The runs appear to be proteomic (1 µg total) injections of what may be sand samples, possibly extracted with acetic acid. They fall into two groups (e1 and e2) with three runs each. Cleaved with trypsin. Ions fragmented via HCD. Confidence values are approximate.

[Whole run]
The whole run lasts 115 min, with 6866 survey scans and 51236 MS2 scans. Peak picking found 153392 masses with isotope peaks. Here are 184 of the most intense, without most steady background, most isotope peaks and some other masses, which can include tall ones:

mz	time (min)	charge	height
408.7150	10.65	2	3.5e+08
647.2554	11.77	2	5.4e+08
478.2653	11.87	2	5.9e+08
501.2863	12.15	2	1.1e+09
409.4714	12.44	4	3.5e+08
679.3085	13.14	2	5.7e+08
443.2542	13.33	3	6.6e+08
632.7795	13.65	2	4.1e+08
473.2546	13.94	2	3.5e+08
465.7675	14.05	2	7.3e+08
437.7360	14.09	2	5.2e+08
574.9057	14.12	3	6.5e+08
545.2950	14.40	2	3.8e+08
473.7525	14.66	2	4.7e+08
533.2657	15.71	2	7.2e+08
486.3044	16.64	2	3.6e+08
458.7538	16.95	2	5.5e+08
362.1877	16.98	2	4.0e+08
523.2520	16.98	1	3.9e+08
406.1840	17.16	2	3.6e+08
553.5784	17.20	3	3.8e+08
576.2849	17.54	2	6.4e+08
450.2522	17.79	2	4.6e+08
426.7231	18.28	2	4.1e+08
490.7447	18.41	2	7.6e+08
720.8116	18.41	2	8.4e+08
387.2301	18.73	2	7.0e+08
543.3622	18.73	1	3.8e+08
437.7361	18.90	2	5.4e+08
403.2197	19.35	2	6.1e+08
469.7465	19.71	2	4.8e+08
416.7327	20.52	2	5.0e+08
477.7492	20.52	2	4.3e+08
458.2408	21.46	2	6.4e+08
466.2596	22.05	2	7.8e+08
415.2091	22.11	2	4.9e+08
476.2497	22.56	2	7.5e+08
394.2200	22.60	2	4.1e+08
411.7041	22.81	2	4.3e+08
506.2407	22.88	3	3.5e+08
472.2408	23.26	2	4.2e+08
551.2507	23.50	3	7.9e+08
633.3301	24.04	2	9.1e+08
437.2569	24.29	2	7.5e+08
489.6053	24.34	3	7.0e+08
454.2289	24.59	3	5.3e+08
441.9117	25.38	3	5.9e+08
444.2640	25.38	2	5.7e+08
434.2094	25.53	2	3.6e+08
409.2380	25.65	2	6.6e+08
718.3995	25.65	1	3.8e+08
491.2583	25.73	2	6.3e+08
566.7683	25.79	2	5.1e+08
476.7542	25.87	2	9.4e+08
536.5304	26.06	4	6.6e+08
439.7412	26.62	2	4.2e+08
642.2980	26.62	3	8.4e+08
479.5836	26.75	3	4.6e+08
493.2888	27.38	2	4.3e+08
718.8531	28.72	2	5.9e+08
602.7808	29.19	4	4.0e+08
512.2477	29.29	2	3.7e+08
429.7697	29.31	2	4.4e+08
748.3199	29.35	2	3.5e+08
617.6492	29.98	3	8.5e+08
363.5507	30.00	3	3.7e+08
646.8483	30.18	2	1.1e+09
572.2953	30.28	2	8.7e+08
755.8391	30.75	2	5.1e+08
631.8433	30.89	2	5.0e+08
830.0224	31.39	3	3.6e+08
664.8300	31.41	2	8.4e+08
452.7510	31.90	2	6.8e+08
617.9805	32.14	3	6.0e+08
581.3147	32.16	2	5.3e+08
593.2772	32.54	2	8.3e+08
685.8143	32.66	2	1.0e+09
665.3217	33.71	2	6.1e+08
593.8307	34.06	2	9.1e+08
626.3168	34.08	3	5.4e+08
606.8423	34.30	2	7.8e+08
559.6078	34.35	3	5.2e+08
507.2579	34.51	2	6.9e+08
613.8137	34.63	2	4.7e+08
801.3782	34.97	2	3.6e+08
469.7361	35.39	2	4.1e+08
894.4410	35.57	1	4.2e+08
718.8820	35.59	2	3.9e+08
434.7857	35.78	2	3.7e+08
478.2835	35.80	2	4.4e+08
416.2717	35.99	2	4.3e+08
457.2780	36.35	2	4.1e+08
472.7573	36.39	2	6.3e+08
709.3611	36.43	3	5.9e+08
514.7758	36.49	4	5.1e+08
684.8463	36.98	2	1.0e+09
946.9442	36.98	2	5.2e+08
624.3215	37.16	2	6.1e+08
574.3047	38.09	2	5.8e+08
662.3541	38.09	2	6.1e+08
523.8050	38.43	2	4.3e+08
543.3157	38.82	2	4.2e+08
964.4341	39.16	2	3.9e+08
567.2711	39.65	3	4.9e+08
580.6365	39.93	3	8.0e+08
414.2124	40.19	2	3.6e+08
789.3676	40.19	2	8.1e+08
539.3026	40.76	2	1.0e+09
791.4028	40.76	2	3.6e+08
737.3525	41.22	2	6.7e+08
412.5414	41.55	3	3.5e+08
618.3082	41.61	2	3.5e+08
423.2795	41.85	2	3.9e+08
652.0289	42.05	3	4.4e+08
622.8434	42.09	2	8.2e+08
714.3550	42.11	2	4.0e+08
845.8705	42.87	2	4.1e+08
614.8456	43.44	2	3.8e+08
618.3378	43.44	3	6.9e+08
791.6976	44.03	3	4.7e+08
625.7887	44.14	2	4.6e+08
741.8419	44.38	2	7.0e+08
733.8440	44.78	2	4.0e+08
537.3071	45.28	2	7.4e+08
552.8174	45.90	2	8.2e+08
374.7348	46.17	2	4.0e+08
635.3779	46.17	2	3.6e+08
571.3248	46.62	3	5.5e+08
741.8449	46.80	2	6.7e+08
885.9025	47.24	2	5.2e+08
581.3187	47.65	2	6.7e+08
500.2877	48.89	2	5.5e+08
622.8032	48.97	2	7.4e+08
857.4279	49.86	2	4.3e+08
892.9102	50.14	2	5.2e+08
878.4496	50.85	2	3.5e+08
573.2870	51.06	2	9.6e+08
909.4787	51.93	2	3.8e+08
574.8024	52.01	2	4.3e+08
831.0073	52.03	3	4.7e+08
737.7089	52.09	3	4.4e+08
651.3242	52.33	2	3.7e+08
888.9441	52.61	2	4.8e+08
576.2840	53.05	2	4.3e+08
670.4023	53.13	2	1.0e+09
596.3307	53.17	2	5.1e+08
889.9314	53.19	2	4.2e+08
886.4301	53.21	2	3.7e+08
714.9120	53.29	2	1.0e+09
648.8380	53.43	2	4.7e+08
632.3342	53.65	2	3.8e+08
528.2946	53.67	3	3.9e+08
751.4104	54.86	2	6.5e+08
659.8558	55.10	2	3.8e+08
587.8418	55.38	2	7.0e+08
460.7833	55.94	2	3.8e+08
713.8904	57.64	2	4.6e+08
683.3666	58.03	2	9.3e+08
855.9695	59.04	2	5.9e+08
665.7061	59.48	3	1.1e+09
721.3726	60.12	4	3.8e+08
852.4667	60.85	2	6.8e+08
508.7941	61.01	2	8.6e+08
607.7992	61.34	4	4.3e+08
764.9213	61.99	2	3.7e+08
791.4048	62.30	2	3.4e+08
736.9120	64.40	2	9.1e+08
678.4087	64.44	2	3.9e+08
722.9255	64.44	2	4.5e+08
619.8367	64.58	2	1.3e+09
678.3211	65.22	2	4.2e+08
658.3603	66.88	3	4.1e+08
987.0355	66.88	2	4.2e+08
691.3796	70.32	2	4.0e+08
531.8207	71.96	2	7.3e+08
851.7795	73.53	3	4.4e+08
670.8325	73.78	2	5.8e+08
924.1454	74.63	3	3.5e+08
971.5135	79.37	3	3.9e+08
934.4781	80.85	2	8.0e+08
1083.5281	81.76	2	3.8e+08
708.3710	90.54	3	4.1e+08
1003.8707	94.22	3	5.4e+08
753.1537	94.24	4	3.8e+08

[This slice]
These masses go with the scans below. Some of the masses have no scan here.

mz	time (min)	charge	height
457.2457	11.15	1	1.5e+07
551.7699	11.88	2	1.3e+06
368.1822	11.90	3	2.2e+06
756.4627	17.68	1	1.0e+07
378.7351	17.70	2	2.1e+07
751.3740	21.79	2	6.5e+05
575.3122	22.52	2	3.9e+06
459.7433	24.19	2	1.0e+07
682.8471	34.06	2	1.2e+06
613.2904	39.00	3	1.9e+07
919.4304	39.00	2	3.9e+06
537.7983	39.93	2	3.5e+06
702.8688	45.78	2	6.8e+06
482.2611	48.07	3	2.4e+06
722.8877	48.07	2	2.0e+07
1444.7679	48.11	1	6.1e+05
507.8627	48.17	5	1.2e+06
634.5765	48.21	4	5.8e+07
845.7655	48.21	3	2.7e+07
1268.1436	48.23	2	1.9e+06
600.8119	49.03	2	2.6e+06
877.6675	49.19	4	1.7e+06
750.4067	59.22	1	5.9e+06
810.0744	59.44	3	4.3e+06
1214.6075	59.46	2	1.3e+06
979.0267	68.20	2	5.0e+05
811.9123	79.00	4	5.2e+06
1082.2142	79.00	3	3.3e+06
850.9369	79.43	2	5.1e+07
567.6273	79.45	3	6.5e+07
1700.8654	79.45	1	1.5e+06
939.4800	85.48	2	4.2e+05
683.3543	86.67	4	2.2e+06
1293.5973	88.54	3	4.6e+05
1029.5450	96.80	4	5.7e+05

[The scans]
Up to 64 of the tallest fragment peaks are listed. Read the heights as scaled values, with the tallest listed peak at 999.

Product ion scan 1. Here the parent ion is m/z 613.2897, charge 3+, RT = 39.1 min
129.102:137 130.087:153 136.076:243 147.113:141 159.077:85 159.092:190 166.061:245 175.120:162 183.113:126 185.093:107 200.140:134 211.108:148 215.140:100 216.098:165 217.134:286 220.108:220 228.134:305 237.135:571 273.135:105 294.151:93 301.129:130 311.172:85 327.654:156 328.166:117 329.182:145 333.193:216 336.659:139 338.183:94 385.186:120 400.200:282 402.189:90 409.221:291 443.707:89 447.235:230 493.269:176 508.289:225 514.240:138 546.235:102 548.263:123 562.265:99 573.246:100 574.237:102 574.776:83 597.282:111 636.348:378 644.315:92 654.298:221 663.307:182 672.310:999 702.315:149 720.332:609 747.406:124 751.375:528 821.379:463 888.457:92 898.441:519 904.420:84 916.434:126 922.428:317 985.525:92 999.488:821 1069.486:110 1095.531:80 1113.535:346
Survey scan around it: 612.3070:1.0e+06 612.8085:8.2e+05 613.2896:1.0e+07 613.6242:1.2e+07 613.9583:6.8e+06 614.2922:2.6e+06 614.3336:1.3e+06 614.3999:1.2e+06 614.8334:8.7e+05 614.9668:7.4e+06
Best candidate: VHYNTGPFTTGTDNWK
Probability: 0.99
Alternative assignments: none in contention
Marked peaks: 129.102 y1-18, 130.087 y1-17, 136.076 imm. Y, 147.113 y1, 159.077 int TG, 159.092 imm. W, 216.098 int NT, 237.135 b2, 273.135 int HY-28, 301.129 int HY, 327.654 b6-18^2, 333.193 y2, 336.659 b6^2, 385.186 b7^2, 400.200 b3, 402.189 y7-18^2, 447.235 y3, 514.240 b4, 562.265 y4, 574.776 y10-18^2, 597.282 b5-18, 644.315 a6, 654.298 b6-18, 663.307 y5, 672.310 b6, 702.315 y6-18, 720.332 y6, 821.379 y7, 904.420 y8-18, 916.434 b8, 922.428 y8, 1069.486 y9

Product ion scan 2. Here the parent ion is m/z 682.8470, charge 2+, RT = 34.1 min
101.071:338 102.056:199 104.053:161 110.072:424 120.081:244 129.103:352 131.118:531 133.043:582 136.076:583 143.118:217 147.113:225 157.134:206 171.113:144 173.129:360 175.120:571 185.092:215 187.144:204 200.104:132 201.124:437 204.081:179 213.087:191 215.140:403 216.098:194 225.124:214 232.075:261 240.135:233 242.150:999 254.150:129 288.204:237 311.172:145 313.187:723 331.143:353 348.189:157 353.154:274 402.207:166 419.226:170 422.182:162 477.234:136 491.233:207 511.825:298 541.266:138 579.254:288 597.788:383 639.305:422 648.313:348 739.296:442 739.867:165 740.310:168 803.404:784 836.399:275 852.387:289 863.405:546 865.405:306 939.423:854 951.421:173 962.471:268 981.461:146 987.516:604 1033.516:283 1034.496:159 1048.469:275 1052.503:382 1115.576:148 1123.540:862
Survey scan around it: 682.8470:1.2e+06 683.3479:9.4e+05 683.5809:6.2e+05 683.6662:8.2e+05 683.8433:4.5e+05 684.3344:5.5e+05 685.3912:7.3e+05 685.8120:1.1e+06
Best candidate: LQALSLSTESC(cam)R
Probability: 0.99
Alternative assignments: none in contention
Marked peaks: 101.071 imm. Q, 102.056 imm. E, 133.043 imm. C(cam), 175.120 y1, 225.124 b2-17, 242.150 b2, 313.187 b3, 422.182 y3, 739.296 y6, 852.387 y7, 939.423 y8, 1034.496 y9-18, 1052.503 y9, 1123.540 y10

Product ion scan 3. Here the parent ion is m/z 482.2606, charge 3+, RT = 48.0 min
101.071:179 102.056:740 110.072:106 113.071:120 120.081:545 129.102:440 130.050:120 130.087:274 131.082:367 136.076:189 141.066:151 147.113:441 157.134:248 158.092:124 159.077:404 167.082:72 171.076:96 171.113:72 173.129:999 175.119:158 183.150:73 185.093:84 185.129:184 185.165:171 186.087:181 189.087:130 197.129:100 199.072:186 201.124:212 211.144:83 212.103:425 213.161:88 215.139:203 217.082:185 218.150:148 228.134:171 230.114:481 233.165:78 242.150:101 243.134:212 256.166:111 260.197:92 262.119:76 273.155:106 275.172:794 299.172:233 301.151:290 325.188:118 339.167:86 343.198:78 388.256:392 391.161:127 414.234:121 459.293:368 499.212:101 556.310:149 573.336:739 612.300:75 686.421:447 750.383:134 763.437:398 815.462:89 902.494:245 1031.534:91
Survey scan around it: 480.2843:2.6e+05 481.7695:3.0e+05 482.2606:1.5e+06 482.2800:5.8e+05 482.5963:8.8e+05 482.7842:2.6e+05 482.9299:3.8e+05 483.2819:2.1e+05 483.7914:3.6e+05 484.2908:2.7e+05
Best candidate: ASAALESELNAIGAK
Probability: 0.99
Alternative assignments: none in contention
Marked peaks: 102.056 imm. E, 129.102 y1-18, 130.087 y1-17, 131.082 a2, 141.066 b2-18, 147.113 y1, 157.134 int AL-28, 158.092 int NA-28, 159.077 b2, 171.113 int IG, 185.129 int AL, 186.087 int NA, 189.087 int ES-28, 199.072 int ES-18, 201.124 y2-17, 212.103 b3-18, 215.139 int LE-28, 217.082 int ES, 218.150 y2, 228.134 int LN, 230.114 b3, 242.150 int AIG, 243.134 int LE, 256.166 int AAL, 273.155 a4, 275.172 y3, 299.172 int LNA, 301.151 b4, 343.198 int SAAL, 388.256 y4, 414.234 b5, 459.293 y5, 556.310 y6-17, 573.336 y6, 612.300 b7-18, 686.421 y7, 815.462 y8, 902.494 y9, 1031.534 y10

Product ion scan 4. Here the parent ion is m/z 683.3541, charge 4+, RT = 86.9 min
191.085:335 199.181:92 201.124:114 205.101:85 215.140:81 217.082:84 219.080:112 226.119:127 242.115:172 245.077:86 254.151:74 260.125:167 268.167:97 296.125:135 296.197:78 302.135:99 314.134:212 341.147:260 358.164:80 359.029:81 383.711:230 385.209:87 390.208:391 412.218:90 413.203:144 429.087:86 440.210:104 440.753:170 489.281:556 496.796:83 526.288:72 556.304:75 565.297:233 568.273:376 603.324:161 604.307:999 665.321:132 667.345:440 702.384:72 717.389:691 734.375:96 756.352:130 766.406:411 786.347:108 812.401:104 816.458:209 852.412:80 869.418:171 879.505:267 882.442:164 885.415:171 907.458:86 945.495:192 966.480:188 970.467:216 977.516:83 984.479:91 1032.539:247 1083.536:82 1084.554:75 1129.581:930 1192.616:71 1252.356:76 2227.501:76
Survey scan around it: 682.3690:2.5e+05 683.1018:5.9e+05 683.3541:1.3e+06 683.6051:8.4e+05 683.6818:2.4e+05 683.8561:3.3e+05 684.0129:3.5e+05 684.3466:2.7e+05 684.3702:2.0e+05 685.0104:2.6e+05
Best candidate: not identified
Part of the spectrum fits: SMPQDVQVVLLSATMPSEVLDVTNR (4+, m/z 683.10): 219.080 b2, 390.208 y3, 489.281 y4, 604.307 y5, 717.389 y6, 786.347 b7, 816.458 y7, 885.415 b8, 945.495 y8, 984.479 b9, 1129.581 y10

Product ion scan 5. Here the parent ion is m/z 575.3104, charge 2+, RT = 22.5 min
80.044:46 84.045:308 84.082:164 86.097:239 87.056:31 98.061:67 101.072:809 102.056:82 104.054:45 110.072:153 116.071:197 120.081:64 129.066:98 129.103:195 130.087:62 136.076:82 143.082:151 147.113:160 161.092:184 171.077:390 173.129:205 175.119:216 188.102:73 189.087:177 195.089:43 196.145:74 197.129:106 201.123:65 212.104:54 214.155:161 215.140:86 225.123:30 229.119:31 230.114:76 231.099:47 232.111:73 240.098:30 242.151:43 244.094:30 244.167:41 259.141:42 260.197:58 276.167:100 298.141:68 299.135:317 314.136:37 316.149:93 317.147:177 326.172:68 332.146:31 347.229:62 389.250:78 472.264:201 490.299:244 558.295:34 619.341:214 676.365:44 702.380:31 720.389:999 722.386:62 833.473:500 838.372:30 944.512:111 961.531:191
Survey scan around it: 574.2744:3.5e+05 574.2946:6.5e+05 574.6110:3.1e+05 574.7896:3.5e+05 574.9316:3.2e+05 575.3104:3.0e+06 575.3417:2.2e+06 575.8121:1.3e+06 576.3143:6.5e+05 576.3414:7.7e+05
Best candidate: STQITETITR
Probability: 0.99
Alternative assignments: none in contention
Marked peaks: 84.045 imm. E-18, 86.097 imm. L/I, 101.072 imm. Q, 102.056 imm. E, 161.092 a2, 171.077 b2-18, 175.119 y1, 189.087 b2, 197.129 int IT-18, 212.104 int TQ-18, 214.155 int QI-28, 215.140 int IT, 230.114 int TQ, 231.099 int TE, 242.151 int QI, 259.141 y2-17, 276.167 y2, 299.135 b3-18, 314.136 int TET-18, 317.147 b3, 332.146 int TET, 389.250 y3, 472.264 y8-18^2, 490.299 y4, 619.341 y5, 702.380 y6-18, 720.389 y6, 833.473 y7, 944.512 y8-17, 961.531 y8

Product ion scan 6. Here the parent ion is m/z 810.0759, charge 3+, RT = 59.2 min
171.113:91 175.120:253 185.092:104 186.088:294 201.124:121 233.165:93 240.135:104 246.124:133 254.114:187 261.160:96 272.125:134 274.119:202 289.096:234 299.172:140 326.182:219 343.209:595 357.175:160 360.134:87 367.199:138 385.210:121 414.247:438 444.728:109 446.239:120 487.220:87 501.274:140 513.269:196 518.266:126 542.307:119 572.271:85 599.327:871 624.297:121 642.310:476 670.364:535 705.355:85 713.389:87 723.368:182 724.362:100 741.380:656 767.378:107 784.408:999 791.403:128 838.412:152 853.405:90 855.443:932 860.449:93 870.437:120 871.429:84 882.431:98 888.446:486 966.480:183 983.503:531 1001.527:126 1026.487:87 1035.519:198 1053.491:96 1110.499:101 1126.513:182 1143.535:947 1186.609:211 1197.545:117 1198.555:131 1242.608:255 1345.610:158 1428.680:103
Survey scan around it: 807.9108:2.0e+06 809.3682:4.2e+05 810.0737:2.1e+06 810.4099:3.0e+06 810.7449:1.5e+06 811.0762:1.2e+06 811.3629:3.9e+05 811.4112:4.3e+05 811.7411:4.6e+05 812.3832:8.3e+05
Best candidate: PSSIQEVFLGQVC(cam)QANAGQAPAR
Probability: 0.99
Alternative assignments: none in contention
Marked peaks: 171.113 int LG, 175.120 y1, 185.092 b2, 186.088 int GQ, 201.124 int SI, 233.165 int FL-28, 240.135 int APA, 254.114 b3-18, 261.160 int FL, 272.125 b3, 289.096 int C(cam)Q, 299.172 int LGQ, 326.182 y3-17, 343.209 y3, 357.175 int QEV, 360.134 int C(cam)QA, 367.199 b4-18, 385.210 b4, 414.247 y4, 446.239 int FLGQ, 513.269 b5, 542.307 y5, 572.271 y11^2, 599.327 y6, 624.297 b6-18, 642.310 b6, 670.364 y7, 713.389 a7, 723.368 b7-18, 741.380 b7, 767.378 y8-17, 784.408 y8, 838.412 y9-17, 855.443 y9, 860.449 a8, 870.437 b8-18, 871.429 b8-17, 888.446 b8, 966.480 y10-17, 983.503 y10, 1001.527 b9, 1126.513 y11-17, 1143.535 y11, 1186.609 b11, 1242.608 y12, 1428.680 b13-17

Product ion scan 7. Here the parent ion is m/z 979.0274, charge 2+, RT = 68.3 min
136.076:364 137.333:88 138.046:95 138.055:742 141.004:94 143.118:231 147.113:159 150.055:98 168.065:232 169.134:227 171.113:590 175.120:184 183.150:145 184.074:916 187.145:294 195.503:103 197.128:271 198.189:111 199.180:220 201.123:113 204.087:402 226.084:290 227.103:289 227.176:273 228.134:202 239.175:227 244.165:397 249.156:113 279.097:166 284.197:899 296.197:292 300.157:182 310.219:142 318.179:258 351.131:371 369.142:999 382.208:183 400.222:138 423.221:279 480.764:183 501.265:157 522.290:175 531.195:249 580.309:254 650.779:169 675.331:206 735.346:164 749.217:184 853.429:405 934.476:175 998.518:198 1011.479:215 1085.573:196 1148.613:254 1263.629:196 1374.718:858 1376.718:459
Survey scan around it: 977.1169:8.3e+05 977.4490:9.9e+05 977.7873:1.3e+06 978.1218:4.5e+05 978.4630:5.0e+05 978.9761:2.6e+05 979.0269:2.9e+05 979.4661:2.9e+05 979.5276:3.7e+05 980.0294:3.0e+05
Best candidate: AVLLGEPEPVVSWYVNGK
Probability: 0.90
Alternative assignments: none in contention
Marked peaks: 136.076 imm. Y, 143.118 a2, 147.113 y1, 171.113 b2, 284.197 b3, 296.197 int PVV, 300.157 int LGE, 318.179 y3, 400.222 y4-17, 522.290 int PEPVV, 580.309 y5, 853.429 y7, 934.476 y8-18, 1148.613 y10, 1374.718 y12

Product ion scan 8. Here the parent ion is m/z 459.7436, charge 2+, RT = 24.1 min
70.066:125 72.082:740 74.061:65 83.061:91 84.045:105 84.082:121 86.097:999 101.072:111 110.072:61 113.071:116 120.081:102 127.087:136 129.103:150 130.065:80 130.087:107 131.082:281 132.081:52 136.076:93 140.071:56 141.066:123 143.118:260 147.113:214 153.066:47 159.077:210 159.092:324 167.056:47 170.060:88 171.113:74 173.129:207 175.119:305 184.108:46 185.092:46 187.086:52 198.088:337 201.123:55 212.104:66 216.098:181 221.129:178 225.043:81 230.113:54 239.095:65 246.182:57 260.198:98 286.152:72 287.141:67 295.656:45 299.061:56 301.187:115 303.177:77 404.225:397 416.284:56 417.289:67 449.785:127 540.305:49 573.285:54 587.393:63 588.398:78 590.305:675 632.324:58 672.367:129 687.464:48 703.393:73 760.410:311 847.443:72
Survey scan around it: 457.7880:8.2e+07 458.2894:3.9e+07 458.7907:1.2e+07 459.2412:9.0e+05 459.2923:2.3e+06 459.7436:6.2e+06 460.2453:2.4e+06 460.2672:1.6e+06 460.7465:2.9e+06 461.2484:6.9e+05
Best candidate: no peptide assigned

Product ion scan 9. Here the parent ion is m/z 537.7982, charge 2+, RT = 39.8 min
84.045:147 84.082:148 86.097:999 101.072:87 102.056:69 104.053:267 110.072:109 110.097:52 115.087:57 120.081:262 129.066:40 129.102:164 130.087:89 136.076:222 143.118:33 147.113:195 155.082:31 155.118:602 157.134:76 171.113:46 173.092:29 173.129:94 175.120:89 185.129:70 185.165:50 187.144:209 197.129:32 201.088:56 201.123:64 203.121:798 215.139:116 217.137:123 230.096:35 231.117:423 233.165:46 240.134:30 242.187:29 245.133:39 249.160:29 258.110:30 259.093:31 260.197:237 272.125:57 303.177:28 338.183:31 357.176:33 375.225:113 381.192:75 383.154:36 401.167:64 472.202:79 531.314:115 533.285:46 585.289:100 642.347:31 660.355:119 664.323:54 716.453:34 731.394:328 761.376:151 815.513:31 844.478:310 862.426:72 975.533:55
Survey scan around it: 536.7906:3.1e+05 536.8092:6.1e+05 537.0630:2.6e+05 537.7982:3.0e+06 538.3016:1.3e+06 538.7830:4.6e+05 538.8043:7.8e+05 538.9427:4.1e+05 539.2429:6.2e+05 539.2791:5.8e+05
Best candidate: VMIAEGVDIK
Probability: 0.99
Alternative assignments: none in contention
Marked peaks: 84.045 imm. E-18, 84.082 imm. K-17, 86.097 imm. L/I, 102.056 imm. E, 104.053 imm. M, 129.102 y1-18, 130.087 y1-17, 147.113 y1, 157.134 int IA-28, 173.092 int AE-28, 185.129 int IA, 201.088 int AE, 203.121 a2, 217.137 int MI-28, 231.117 b2, 242.187 y2-18, 245.133 int MI, 258.110 int AEG, 260.197 y2, 272.125 int GVD, 357.176 int AEGV, 375.225 y3, 401.167 int EGVD, 531.314 y5, 642.347 y6-18, 660.355 y6, 731.394 y7, 844.478 y8

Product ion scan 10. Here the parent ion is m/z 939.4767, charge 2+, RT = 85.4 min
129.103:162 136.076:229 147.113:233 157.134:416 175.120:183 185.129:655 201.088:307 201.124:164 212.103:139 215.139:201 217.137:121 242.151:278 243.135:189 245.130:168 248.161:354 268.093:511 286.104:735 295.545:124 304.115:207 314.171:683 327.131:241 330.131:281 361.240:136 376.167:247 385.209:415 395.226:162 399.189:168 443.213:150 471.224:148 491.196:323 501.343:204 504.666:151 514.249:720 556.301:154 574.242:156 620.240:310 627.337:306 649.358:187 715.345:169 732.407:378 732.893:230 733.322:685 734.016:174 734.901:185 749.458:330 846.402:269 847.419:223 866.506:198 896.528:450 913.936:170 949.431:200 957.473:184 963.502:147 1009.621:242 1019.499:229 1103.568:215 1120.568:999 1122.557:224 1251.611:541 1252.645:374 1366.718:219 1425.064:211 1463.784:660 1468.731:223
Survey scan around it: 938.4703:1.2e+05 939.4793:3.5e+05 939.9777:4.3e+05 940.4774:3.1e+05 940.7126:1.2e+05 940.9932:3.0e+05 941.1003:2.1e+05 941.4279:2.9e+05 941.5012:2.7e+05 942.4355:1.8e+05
Best candidate: ALEAEIMPFMDELIQK
Probability: 0.99
Alternative assignments: none in contention
Marked peaks: 129.103 y1-18, 147.113 y1, 157.134 a2, 185.129 b2, 314.171 b3, 330.131 int EAE, 385.209 b4, 443.213 int LEAE, 491.196 int PFMD, 501.343 y4, 514.249 b5, 620.240 int PFMDE, 627.337 b6, 733.322 int PFMDEL, 847.419 y14^2, 1120.568 y9, 1251.611 y10

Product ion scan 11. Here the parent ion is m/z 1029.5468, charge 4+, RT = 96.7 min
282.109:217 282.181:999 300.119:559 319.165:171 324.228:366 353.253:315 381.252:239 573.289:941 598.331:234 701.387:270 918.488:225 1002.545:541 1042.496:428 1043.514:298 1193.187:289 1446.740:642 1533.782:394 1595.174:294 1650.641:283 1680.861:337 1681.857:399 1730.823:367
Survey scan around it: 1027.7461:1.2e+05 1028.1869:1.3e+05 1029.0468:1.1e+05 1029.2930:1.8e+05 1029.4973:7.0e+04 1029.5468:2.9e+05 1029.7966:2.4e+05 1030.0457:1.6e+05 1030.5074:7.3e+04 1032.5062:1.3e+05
Best candidate: DTTLDLFGTVEHGETIPLAVPLLFSPSGDIYLKPVDDK isolated at M+2
Probability: 0.60
Alternative assignments: none in contention
Marked peaks: 282.181 int PLA, 300.119 b3-18, 324.228 int IPL, 381.252 int PLAV, 573.289 y5, 701.387 y6, 1002.545 y18^2, 1446.740 y13, 1533.782 y14, 1680.861 y15, 1681.857 y15+i

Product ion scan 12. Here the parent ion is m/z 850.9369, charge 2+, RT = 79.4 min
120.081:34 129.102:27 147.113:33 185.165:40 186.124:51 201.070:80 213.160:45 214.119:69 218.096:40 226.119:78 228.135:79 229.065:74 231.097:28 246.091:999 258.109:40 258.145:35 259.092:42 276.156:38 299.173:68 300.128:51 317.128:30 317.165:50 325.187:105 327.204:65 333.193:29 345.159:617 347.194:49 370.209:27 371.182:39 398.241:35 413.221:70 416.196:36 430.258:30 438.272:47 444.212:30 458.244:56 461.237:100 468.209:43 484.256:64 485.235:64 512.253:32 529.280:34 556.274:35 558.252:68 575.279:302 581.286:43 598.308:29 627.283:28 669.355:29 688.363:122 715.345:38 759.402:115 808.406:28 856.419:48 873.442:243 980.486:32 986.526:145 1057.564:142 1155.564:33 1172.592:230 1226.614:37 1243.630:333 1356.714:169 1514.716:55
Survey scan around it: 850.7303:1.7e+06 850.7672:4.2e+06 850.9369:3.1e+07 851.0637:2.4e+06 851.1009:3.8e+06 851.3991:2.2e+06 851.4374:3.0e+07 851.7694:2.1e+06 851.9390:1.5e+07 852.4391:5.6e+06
Best candidate: MNVLADALNAINNAEK
Probability: 0.99
Alternative assignments: none in contention
Marked peaks: 129.102 y1-18, 147.113 y1, 185.165 int VL-28, 186.124 int NV-28, 213.160 int VL, 214.119 int NV, 218.096 a2, 228.135 int LN, 229.065 b2-17, 246.091 b2, 258.109 int ADA, 258.145 y2-18, 276.156 y2, 299.173 int ALN, 300.128 int NNA, 317.165 a3, 327.204 int NVL, 345.159 b3, 347.194 y3, 370.209 int ALNA, 398.241 int NVLA, 444.212 y4-17, 458.244 b4, 461.237 y4, 512.253 b5-17, 529.280 b5, 558.252 y5-17, 575.279 y5, 627.283 b6-17, 688.363 y6, 715.345 b7, 759.402 y7, 856.419 y8-17, 873.442 y8, 986.526 y9, 1057.564 y10, 1155.564 y11-17, 1172.592 y11, 1226.614 y12-17, 1243.630 y12, 1356.714 y13

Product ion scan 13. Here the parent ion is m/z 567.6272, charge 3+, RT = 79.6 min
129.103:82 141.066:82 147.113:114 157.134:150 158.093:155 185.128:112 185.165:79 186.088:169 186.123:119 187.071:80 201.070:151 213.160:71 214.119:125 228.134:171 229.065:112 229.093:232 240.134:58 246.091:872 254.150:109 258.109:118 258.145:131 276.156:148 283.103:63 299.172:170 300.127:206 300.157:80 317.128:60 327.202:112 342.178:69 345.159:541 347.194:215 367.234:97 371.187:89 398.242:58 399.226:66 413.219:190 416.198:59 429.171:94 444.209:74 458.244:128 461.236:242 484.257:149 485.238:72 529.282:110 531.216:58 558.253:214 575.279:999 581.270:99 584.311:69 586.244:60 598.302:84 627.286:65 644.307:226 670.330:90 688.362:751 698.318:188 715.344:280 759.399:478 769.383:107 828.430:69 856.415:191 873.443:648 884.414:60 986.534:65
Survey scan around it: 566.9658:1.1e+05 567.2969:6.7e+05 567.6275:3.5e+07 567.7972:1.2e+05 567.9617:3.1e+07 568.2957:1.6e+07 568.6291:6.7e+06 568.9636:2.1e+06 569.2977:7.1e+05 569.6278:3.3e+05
Same neutral mass as scan 12, in a different charge state and at about the same time. The peaks in common include that scan's y2, y3, y4, y5, y6, y7, y8 and y9.
Best candidate: MNVLADALNAINNAEK
Probability: 0.99
Alternative assignments: none in contention
Marked peaks: 129.103 y1-18, 147.113 y1, 157.134 int LA-28, 158.093 int NA-28, 185.128 int LA, 185.165 int VL-28, 186.088 int NA, 186.123 int NV-28, 187.071 int AD, 213.160 int VL, 214.119 int NV, 228.134 int LN, 229.065 b2-17, 229.093 int NN, 246.091 b2, 258.109 int ADA, 258.145 y2-18, 276.156 y2, 299.172 int ALN, 300.157 int LAD, 327.202 int NVL, 342.178 int INN, 345.159 b3, 347.194 y3, 398.242 int NVLA, 399.226 int VLAD, 429.171 int NNAE, 444.209 y4-17, 458.244 b4, 461.236 y4, 529.282 b5, 558.253 y5-17, 575.279 y5, 627.286 b6-17, 644.307 b6, 688.362 y6, 698.318 b7-17, 715.344 b7, 759.399 y7, 828.430 b8, 856.415 y8-17, 873.443 y8, 986.534 y9

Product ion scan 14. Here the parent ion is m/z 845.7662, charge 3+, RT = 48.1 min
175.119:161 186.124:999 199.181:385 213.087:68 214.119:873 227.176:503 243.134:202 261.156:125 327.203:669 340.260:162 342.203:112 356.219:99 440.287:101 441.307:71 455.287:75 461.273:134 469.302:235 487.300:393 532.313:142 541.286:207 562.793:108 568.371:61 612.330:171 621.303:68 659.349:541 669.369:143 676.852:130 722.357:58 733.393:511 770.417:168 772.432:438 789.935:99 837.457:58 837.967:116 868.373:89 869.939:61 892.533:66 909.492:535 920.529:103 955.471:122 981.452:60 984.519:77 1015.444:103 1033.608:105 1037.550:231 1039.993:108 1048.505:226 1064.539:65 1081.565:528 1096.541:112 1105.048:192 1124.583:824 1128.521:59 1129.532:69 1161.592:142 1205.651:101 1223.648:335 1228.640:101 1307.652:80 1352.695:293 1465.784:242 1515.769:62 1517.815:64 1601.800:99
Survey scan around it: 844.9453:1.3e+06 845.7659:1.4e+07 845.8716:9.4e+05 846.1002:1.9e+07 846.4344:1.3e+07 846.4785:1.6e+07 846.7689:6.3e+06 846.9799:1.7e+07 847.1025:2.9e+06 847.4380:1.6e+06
Best candidate: NVIIWGNHSGTQFPDVTHATVNK
Probability: 0.99
Alternative assignments: none in contention
Marked peaks: 186.124 a2, 213.087 int PD, 214.119 b2, 261.156 y2, 327.203 b3, 440.287 b4, 461.273 y4, 532.313 y5, 541.286 y10^2, 621.303 int PDVTHA, 669.369 y6, 770.417 y7, 869.939 y16^2, 955.471 y18^2, 984.519 y9, 1039.993 y19-17^2, 1048.505 y19^2, 1064.539 y10-17, 1081.565 y10, 1096.541 y20-17^2, 1105.048 y20^2, 1161.592 y21^2, 1228.640 y11, 1307.652 b12, 1601.800 y15
Probable second peptide in the scan: LILEVSQHLGDNVVR (2+, m/z 846.48): 175.119 y1, 227.176 b2, 340.260 b3, 469.302 b4, 487.300 y4, 568.371 b5, 659.349 y6, 772.432 y7, 909.492 y8, 920.529 b8, 1033.608 b9, 1037.550 y9, 1124.583 y10, 1205.651 b11, 1223.648 y11, 1352.695 y12, 1465.784 y13

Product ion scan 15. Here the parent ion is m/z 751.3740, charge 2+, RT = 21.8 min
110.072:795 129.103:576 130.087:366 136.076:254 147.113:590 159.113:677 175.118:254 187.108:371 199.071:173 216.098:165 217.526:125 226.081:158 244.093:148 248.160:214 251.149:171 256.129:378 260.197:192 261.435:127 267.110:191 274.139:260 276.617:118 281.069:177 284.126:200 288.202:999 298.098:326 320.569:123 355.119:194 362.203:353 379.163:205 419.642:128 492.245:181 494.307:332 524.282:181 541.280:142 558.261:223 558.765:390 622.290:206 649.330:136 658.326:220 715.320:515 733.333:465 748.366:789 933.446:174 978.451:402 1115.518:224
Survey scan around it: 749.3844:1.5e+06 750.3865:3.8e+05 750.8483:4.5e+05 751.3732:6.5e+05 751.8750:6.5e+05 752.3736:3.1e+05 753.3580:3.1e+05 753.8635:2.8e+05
Best candidate: SVSIHEQVMENTK
Probability: 0.99
Alternative assignments: none in contention
Marked peaks: 110.072 imm. H, 129.103 y1-18, 130.087 y1-17, 147.113 y1, 159.113 a2, 187.108 b2, 216.098 int NT, 226.081 int EN-18, 244.093 int EN, 248.160 y2, 251.149 int IH, 256.129 b3-18, 267.110 int HE, 274.139 b3, 362.203 y3, 524.282 b5, 558.261 y9^2, 622.290 y5, 658.326 y11^2, 978.451 y8, 1115.518 y9

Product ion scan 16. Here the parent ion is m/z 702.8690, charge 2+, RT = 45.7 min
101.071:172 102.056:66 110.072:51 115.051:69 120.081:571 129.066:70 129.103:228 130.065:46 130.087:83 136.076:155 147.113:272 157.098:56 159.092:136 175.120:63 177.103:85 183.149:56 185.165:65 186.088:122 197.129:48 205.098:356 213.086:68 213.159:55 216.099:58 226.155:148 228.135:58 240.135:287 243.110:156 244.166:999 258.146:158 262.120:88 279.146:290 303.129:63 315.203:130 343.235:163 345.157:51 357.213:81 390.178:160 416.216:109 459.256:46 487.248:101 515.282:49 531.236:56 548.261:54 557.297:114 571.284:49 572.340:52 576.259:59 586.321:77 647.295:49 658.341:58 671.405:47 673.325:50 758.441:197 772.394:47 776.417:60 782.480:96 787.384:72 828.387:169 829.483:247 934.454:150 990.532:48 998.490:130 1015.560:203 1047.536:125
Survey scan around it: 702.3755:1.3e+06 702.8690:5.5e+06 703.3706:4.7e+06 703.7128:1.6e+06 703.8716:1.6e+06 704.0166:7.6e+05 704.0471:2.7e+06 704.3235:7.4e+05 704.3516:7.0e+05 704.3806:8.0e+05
Best candidate: FGGQWASTNIVPK
Probability: 0.99
Alternative assignments: none in contention
Marked peaks: 101.071 imm. Q, 115.051 int GG, 120.081 imm. F, 129.103 y1-18, 130.087 y1-17, 147.113 y1, 159.092 imm. W, 177.103 a2, 185.165 int IV-28, 186.088 int GQ, 197.129 int VP, 205.098 b2, 213.159 int IV, 216.099 int TN, 226.155 y2-18, 228.135 int NI, 243.110 int GGQ, 244.166 y2, 262.120 b3, 303.129 int STN, 343.235 y3, 345.157 int WAS, 390.178 b4, 416.216 int STNI, 548.261 a5, 576.259 b5, 647.295 b6, 671.405 y6, 758.441 y7, 829.483 y8, 1015.560 y9

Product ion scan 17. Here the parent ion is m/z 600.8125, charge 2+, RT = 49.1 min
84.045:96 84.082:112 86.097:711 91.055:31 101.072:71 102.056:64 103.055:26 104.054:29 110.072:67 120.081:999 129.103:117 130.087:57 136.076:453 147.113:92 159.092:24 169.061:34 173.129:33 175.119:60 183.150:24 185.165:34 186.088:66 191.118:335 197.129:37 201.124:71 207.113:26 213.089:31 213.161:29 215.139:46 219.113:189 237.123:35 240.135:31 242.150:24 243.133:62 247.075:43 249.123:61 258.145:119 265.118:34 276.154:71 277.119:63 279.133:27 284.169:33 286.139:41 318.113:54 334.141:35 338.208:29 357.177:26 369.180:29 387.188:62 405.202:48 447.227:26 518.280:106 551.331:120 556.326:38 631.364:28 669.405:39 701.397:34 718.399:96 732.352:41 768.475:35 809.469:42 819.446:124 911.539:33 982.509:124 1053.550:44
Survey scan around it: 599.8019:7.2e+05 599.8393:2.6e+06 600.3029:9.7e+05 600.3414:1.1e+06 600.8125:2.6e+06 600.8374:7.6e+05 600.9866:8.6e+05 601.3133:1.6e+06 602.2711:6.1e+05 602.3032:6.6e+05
Best candidate: FAYTSILEEK
Probability: 0.99
Alternative assignments: none in contention
Marked peaks: 84.045 imm. E-18, 84.082 imm. K-17, 86.097 imm. L/I, 102.056 imm. E, 120.081 imm. F, 129.103 y1-18, 130.087 y1-17, 136.076 imm. Y, 147.113 y1, 173.129 int SI-28, 191.118 a2, 201.124 int SI, 215.139 int LE-28, 219.113 b2, 237.123 int YT-28, 243.133 int LE, 258.145 y2-18, 265.118 int YT, 276.154 y2, 387.188 y3-18, 405.202 y3, 518.280 y4, 631.364 y5, 718.399 y6, 819.446 y7, 982.509 y8, 1053.550 y9

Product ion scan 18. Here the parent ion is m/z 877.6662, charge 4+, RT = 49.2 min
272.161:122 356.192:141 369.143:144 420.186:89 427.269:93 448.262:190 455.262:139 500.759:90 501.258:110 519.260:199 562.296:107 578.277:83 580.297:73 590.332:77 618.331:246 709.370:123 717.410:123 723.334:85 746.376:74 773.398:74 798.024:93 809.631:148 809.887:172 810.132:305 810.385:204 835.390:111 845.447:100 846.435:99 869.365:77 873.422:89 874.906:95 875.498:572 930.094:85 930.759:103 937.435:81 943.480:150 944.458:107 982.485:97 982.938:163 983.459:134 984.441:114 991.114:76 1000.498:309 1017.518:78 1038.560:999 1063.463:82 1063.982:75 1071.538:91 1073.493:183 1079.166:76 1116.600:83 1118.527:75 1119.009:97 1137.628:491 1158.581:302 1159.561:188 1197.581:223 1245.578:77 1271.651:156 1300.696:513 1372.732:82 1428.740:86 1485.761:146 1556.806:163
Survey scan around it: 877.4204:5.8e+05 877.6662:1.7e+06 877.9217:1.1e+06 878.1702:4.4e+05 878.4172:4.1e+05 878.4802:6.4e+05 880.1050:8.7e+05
Best candidate: GLTPGLHGFHVHQYGDSTN(deam)GC(cam)ISAGPHFNPFGK
Probability: 0.65
Alternative assignments: GLTPGLHGFHVHQYGDSTNGC(cam)ISAGPHFNPFGK isolated at M+1 [0.10]; GLTPGLHGFHVHQ(deam)YGDSTNGC(cam)ISAGPHFNPFGK [0.10]
Marked peaks, taking the likeliest candidate: 272.161 b3, 448.262 y4, 500.759 y9^2, 501.258 y9^2+i, 562.296 y5, 618.331 b12-18^2, 709.370 y6, 798.024 y22^3, 846.435 y7, 873.422 prec-17^4, 943.480 y8, 944.458 b18-17^2, 983.459 y9-17, 1000.498 y9, 1017.518 b10, 1063.982 y20^2, 1071.538 y10, 1116.600 b11, 1119.009 b21^2, 1158.581 y11, 1245.578 b24-18^2, 1271.651 y12

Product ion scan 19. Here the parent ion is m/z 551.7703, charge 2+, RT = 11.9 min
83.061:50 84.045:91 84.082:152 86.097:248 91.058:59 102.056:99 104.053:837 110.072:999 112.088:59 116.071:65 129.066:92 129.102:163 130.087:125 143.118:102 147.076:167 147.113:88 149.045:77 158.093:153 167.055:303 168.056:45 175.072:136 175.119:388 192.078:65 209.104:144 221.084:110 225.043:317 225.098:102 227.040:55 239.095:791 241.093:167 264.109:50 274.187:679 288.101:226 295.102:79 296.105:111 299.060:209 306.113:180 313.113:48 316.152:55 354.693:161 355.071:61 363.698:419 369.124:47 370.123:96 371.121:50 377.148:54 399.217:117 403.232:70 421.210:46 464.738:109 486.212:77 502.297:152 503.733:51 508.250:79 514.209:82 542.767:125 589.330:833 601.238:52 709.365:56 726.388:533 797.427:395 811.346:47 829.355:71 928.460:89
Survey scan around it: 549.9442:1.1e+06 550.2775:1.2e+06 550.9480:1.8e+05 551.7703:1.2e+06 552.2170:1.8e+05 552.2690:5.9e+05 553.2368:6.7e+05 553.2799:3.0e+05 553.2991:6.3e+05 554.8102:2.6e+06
Best candidate: SSMAHSVEVR
Probability: 0.99
Alternative assignments: none in contention
Marked peaks: 84.045 imm. E-18, 102.056 imm. E, 104.053 imm. M, 110.072 imm. H, 112.088 imm. R-17, 147.076 a2, 158.093 y1-17, 175.072 b2, 175.119 y1, 209.104 int AH, 225.098 int HS, 274.187 y2, 288.101 b3-18, 306.113 b3, 316.152 int SVE, 354.693 y6-18^2, 363.698 y6^2, 377.148 b4, 399.217 y7^2, 403.232 y3, 464.738 y8^2, 486.212 a5, 502.297 y4, 508.250 y9^2, 514.209 b5, 542.767 prec-18^2, 589.330 y5, 601.238 b6, 709.365 y6-17, 726.388 y6, 797.427 y7, 811.346 b8-18, 829.355 b8, 928.460 y8

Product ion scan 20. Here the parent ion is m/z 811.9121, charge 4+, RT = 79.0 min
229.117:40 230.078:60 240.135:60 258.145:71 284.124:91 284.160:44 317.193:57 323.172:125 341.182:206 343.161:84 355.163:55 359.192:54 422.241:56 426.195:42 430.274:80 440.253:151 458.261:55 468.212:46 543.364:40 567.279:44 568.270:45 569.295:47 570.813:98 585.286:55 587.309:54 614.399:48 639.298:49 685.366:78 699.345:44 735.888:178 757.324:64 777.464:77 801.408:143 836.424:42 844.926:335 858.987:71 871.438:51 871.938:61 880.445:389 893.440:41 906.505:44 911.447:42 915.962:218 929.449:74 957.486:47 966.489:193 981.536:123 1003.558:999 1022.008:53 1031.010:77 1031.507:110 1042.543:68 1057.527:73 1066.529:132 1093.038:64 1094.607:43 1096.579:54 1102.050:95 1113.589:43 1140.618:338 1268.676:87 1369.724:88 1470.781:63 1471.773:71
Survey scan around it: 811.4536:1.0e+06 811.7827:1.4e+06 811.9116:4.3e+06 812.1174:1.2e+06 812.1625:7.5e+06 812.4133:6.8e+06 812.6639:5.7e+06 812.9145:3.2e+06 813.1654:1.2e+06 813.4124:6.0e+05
Best candidate: GVTTVELDNLAAETAASMTTQHPEYALLAAR
Probability: 0.99
Alternative assignments: none in contention
Marked peaks: 229.117 int VE, 230.078 int DN, 240.135 b3-18, 258.145 b3, 317.193 y3, 341.182 b4-18, 343.161 int LDN, 359.192 b4, 430.274 y4, 440.253 b5-18, 458.261 b5, 543.364 y5, 569.295 b6-18, 570.813 y10^2, 587.309 b6, 614.399 y6, 685.366 y12^2, 735.888 y13^2, 777.464 y7, 801.408 y14^2, 844.926 y15^2, 871.438 y16-18^2, 871.938 y16-17^2, 880.445 y16^2, 906.505 y8, 911.447 b9-18, 915.962 y17^2, 929.449 b9, 957.486 y18-18^2, 966.489 y18^2, 1003.558 y9, 1022.008 y19-18^2, 1031.010 y19^2, 1031.507 y19^2+i, 1042.543 b10, 1057.527 y20-18^2, 1066.529 y20^2, 1093.038 y21-18^2, 1102.050 y21^2, 1113.589 b11, 1140.618 y10, 1268.676 y11, 1369.724 y12, 1470.781 y13, 1471.773 y13+i

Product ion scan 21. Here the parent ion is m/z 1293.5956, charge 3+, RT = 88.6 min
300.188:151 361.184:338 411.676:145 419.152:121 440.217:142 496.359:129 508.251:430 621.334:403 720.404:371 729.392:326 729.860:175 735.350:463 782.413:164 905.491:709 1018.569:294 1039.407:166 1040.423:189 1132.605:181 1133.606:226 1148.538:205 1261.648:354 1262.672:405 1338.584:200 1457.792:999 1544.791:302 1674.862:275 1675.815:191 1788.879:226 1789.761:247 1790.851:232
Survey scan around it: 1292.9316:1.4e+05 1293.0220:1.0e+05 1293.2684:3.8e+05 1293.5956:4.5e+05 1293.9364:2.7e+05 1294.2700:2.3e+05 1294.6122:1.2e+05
Best candidate: SVIPYEYHSFDFC(cam)TVN(deam)EDESPVENLGQVLFGER isolated at M+1
Probability: 0.55
Alternative assignments: SVIPYEYHSFDFC(cam)TVNEDESPVENLGQVLFGER isolated at M+2 [0.30]
The extra dalton could be deamidation or an isotope peak.
Marked peaks, taking the likeliest candidate: 300.188 b3, 361.184 y3, 440.217 int PVEN, 508.251 y4, 621.334 y5, 720.404 y6, 729.392 y13^2, 905.491 y8, 1018.569 y9, 1132.605 y10, 1133.606 y10+i, 1261.648 y11, 1338.584 b11, 1457.792 y13, 1544.791 y14, 1788.879 y16, 1789.761 y30^2

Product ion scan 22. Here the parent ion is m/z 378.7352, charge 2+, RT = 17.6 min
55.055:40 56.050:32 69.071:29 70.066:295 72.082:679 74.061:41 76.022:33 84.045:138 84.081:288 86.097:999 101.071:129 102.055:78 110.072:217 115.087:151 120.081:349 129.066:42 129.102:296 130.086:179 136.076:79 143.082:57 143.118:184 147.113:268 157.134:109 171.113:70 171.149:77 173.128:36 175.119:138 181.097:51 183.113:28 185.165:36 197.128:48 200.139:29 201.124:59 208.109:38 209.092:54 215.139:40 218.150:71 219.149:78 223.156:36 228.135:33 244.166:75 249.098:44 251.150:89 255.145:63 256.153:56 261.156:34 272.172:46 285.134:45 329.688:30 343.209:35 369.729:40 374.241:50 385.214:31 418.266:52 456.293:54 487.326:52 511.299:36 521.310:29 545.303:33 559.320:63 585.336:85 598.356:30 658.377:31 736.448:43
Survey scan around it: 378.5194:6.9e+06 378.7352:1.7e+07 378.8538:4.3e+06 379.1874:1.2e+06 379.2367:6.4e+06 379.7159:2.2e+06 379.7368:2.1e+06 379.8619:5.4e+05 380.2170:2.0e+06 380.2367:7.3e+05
Best candidate: QPLSLAK
Probability: 0.85
Alternative assignments: none in contention
Marked peaks: 70.066 imm. P, 84.045 imm. Q-17, 84.081 imm. K-17, 86.097 imm. L/I, 101.071 a1, 129.102 y1-18, 130.086 y1-17, 147.113 y1, 200.139 y2-18, 201.124 y2-17, 208.109 b2-18, 209.092 b2-17, 218.150 y2, 369.729 prec-18^2, 418.266 y4, 521.310 b5-18

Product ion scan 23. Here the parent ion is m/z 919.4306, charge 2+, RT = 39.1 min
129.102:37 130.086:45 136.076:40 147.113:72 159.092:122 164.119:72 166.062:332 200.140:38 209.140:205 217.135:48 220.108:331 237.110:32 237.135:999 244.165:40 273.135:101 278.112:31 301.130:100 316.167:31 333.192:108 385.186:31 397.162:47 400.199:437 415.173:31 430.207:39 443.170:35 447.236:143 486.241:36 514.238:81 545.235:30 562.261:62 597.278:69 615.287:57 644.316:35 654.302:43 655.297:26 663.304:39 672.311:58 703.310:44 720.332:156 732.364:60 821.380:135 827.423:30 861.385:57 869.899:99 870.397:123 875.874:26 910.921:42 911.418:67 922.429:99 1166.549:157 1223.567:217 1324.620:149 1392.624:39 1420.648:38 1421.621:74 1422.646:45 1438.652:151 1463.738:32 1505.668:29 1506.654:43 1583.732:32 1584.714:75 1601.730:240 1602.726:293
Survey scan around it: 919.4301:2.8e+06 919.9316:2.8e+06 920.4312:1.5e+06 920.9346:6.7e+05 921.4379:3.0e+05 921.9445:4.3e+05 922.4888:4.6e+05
The same neutral mass as scan 1, in a different charge state and at about the same time. Shared peaks include that scan's y1, y2, y3, y4, y5, y6, y7 and y8.
Best candidate: VHYNTGPFTTGTDNWK
Probability: 0.99
Alternative assignments: none in contention
Marked peaks: 129.102 y1-18, 130.086 y1-17, 136.076 imm. Y, 147.113 y1, 159.092 imm. W, 209.140 a2, 237.135 b2, 273.135 int HY-28, 278.112 int YN, 301.130 int HY, 316.167 y2-17, 333.192 y2, 400.199 b3, 415.173 int HYN, 430.207 y3-17, 447.236 y3, 514.238 b4, 545.235 y4-17, 562.261 y4, 597.278 b5-18, 615.287 b5, 644.316 a6, 654.302 b6-18, 663.304 y5, 672.311 b6, 703.310 y6-17, 720.332 y6, 821.380 y7, 861.385 y15-17^2, 869.899 y15^2, 870.397 y15^2+i, 910.921 prec-17^2, 911.418 prec-17^2+i, 922.429 y8, 1166.549 y10, 1223.567 y11, 1324.620 y12, 1420.648 y13-18, 1438.652 y13, 1505.668 b14, 1601.730 y14, 1602.726 y14+i

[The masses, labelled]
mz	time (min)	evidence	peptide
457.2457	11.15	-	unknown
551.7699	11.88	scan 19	SSMAHSVEVR
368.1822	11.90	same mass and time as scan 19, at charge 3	SSMAHSVEVR
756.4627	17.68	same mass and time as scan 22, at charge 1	QPLSLAK
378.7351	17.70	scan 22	QPLSLAK
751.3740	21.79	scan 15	SVSIHEQVMENTK
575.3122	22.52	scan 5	STQITETITR
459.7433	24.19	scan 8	unknown
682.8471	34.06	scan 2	LQALSLSTESC(cam)R
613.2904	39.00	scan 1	VHYNTGPFTTGTDNWK
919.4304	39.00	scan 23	VHYNTGPFTTGTDNWK
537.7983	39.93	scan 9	VMIAEGVDIK
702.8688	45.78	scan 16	FGGQWASTNIVPK
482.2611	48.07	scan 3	ASAALESELNAIGAK
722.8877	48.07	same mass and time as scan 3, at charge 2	ASAALESELNAIGAK
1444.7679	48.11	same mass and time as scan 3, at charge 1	ASAALESELNAIGAK
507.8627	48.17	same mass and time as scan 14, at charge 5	NVIIWGNHSGTQFPDVTHATVNK
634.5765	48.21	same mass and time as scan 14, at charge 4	NVIIWGNHSGTQFPDVTHATVNK
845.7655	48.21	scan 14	NVIIWGNHSGTQFPDVTHATVNK
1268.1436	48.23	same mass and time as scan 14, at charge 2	NVIIWGNHSGTQFPDVTHATVNK
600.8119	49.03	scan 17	FAYTSILEEK
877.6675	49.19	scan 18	GLTPGLHGFHVHQYGDSTN(deam)GC(cam)ISAGPHFNPFGK (modification uncertain)
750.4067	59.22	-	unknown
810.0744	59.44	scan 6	PSSIQEVFLGQVC(cam)QANAGQAPAR
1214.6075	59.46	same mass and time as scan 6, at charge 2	PSSIQEVFLGQVC(cam)QANAGQAPAR
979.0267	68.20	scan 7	AVLLGEPEPVVSWYVNGK
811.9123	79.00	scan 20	GVTTVELDNLAAETAASMTTQHPEYALLAAR
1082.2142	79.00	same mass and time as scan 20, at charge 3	GVTTVELDNLAAETAASMTTQHPEYALLAAR
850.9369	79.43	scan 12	MNVLADALNAINNAEK
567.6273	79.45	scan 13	MNVLADALNAINNAEK
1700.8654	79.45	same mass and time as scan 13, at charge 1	MNVLADALNAINNAEK
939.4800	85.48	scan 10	ALEAEIMPFMDELIQK
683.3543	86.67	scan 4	unknown
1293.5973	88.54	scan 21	SVIPYEYHSFDFC(cam)TVN(deam)EDESPVENLGQVLFGER isolated at M+1 (uncertain)
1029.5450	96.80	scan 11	DTTLDLFGTVEHGETIPLAVPLLFSPSGDIYLKPVDDK isolated at M+2 (uncertain)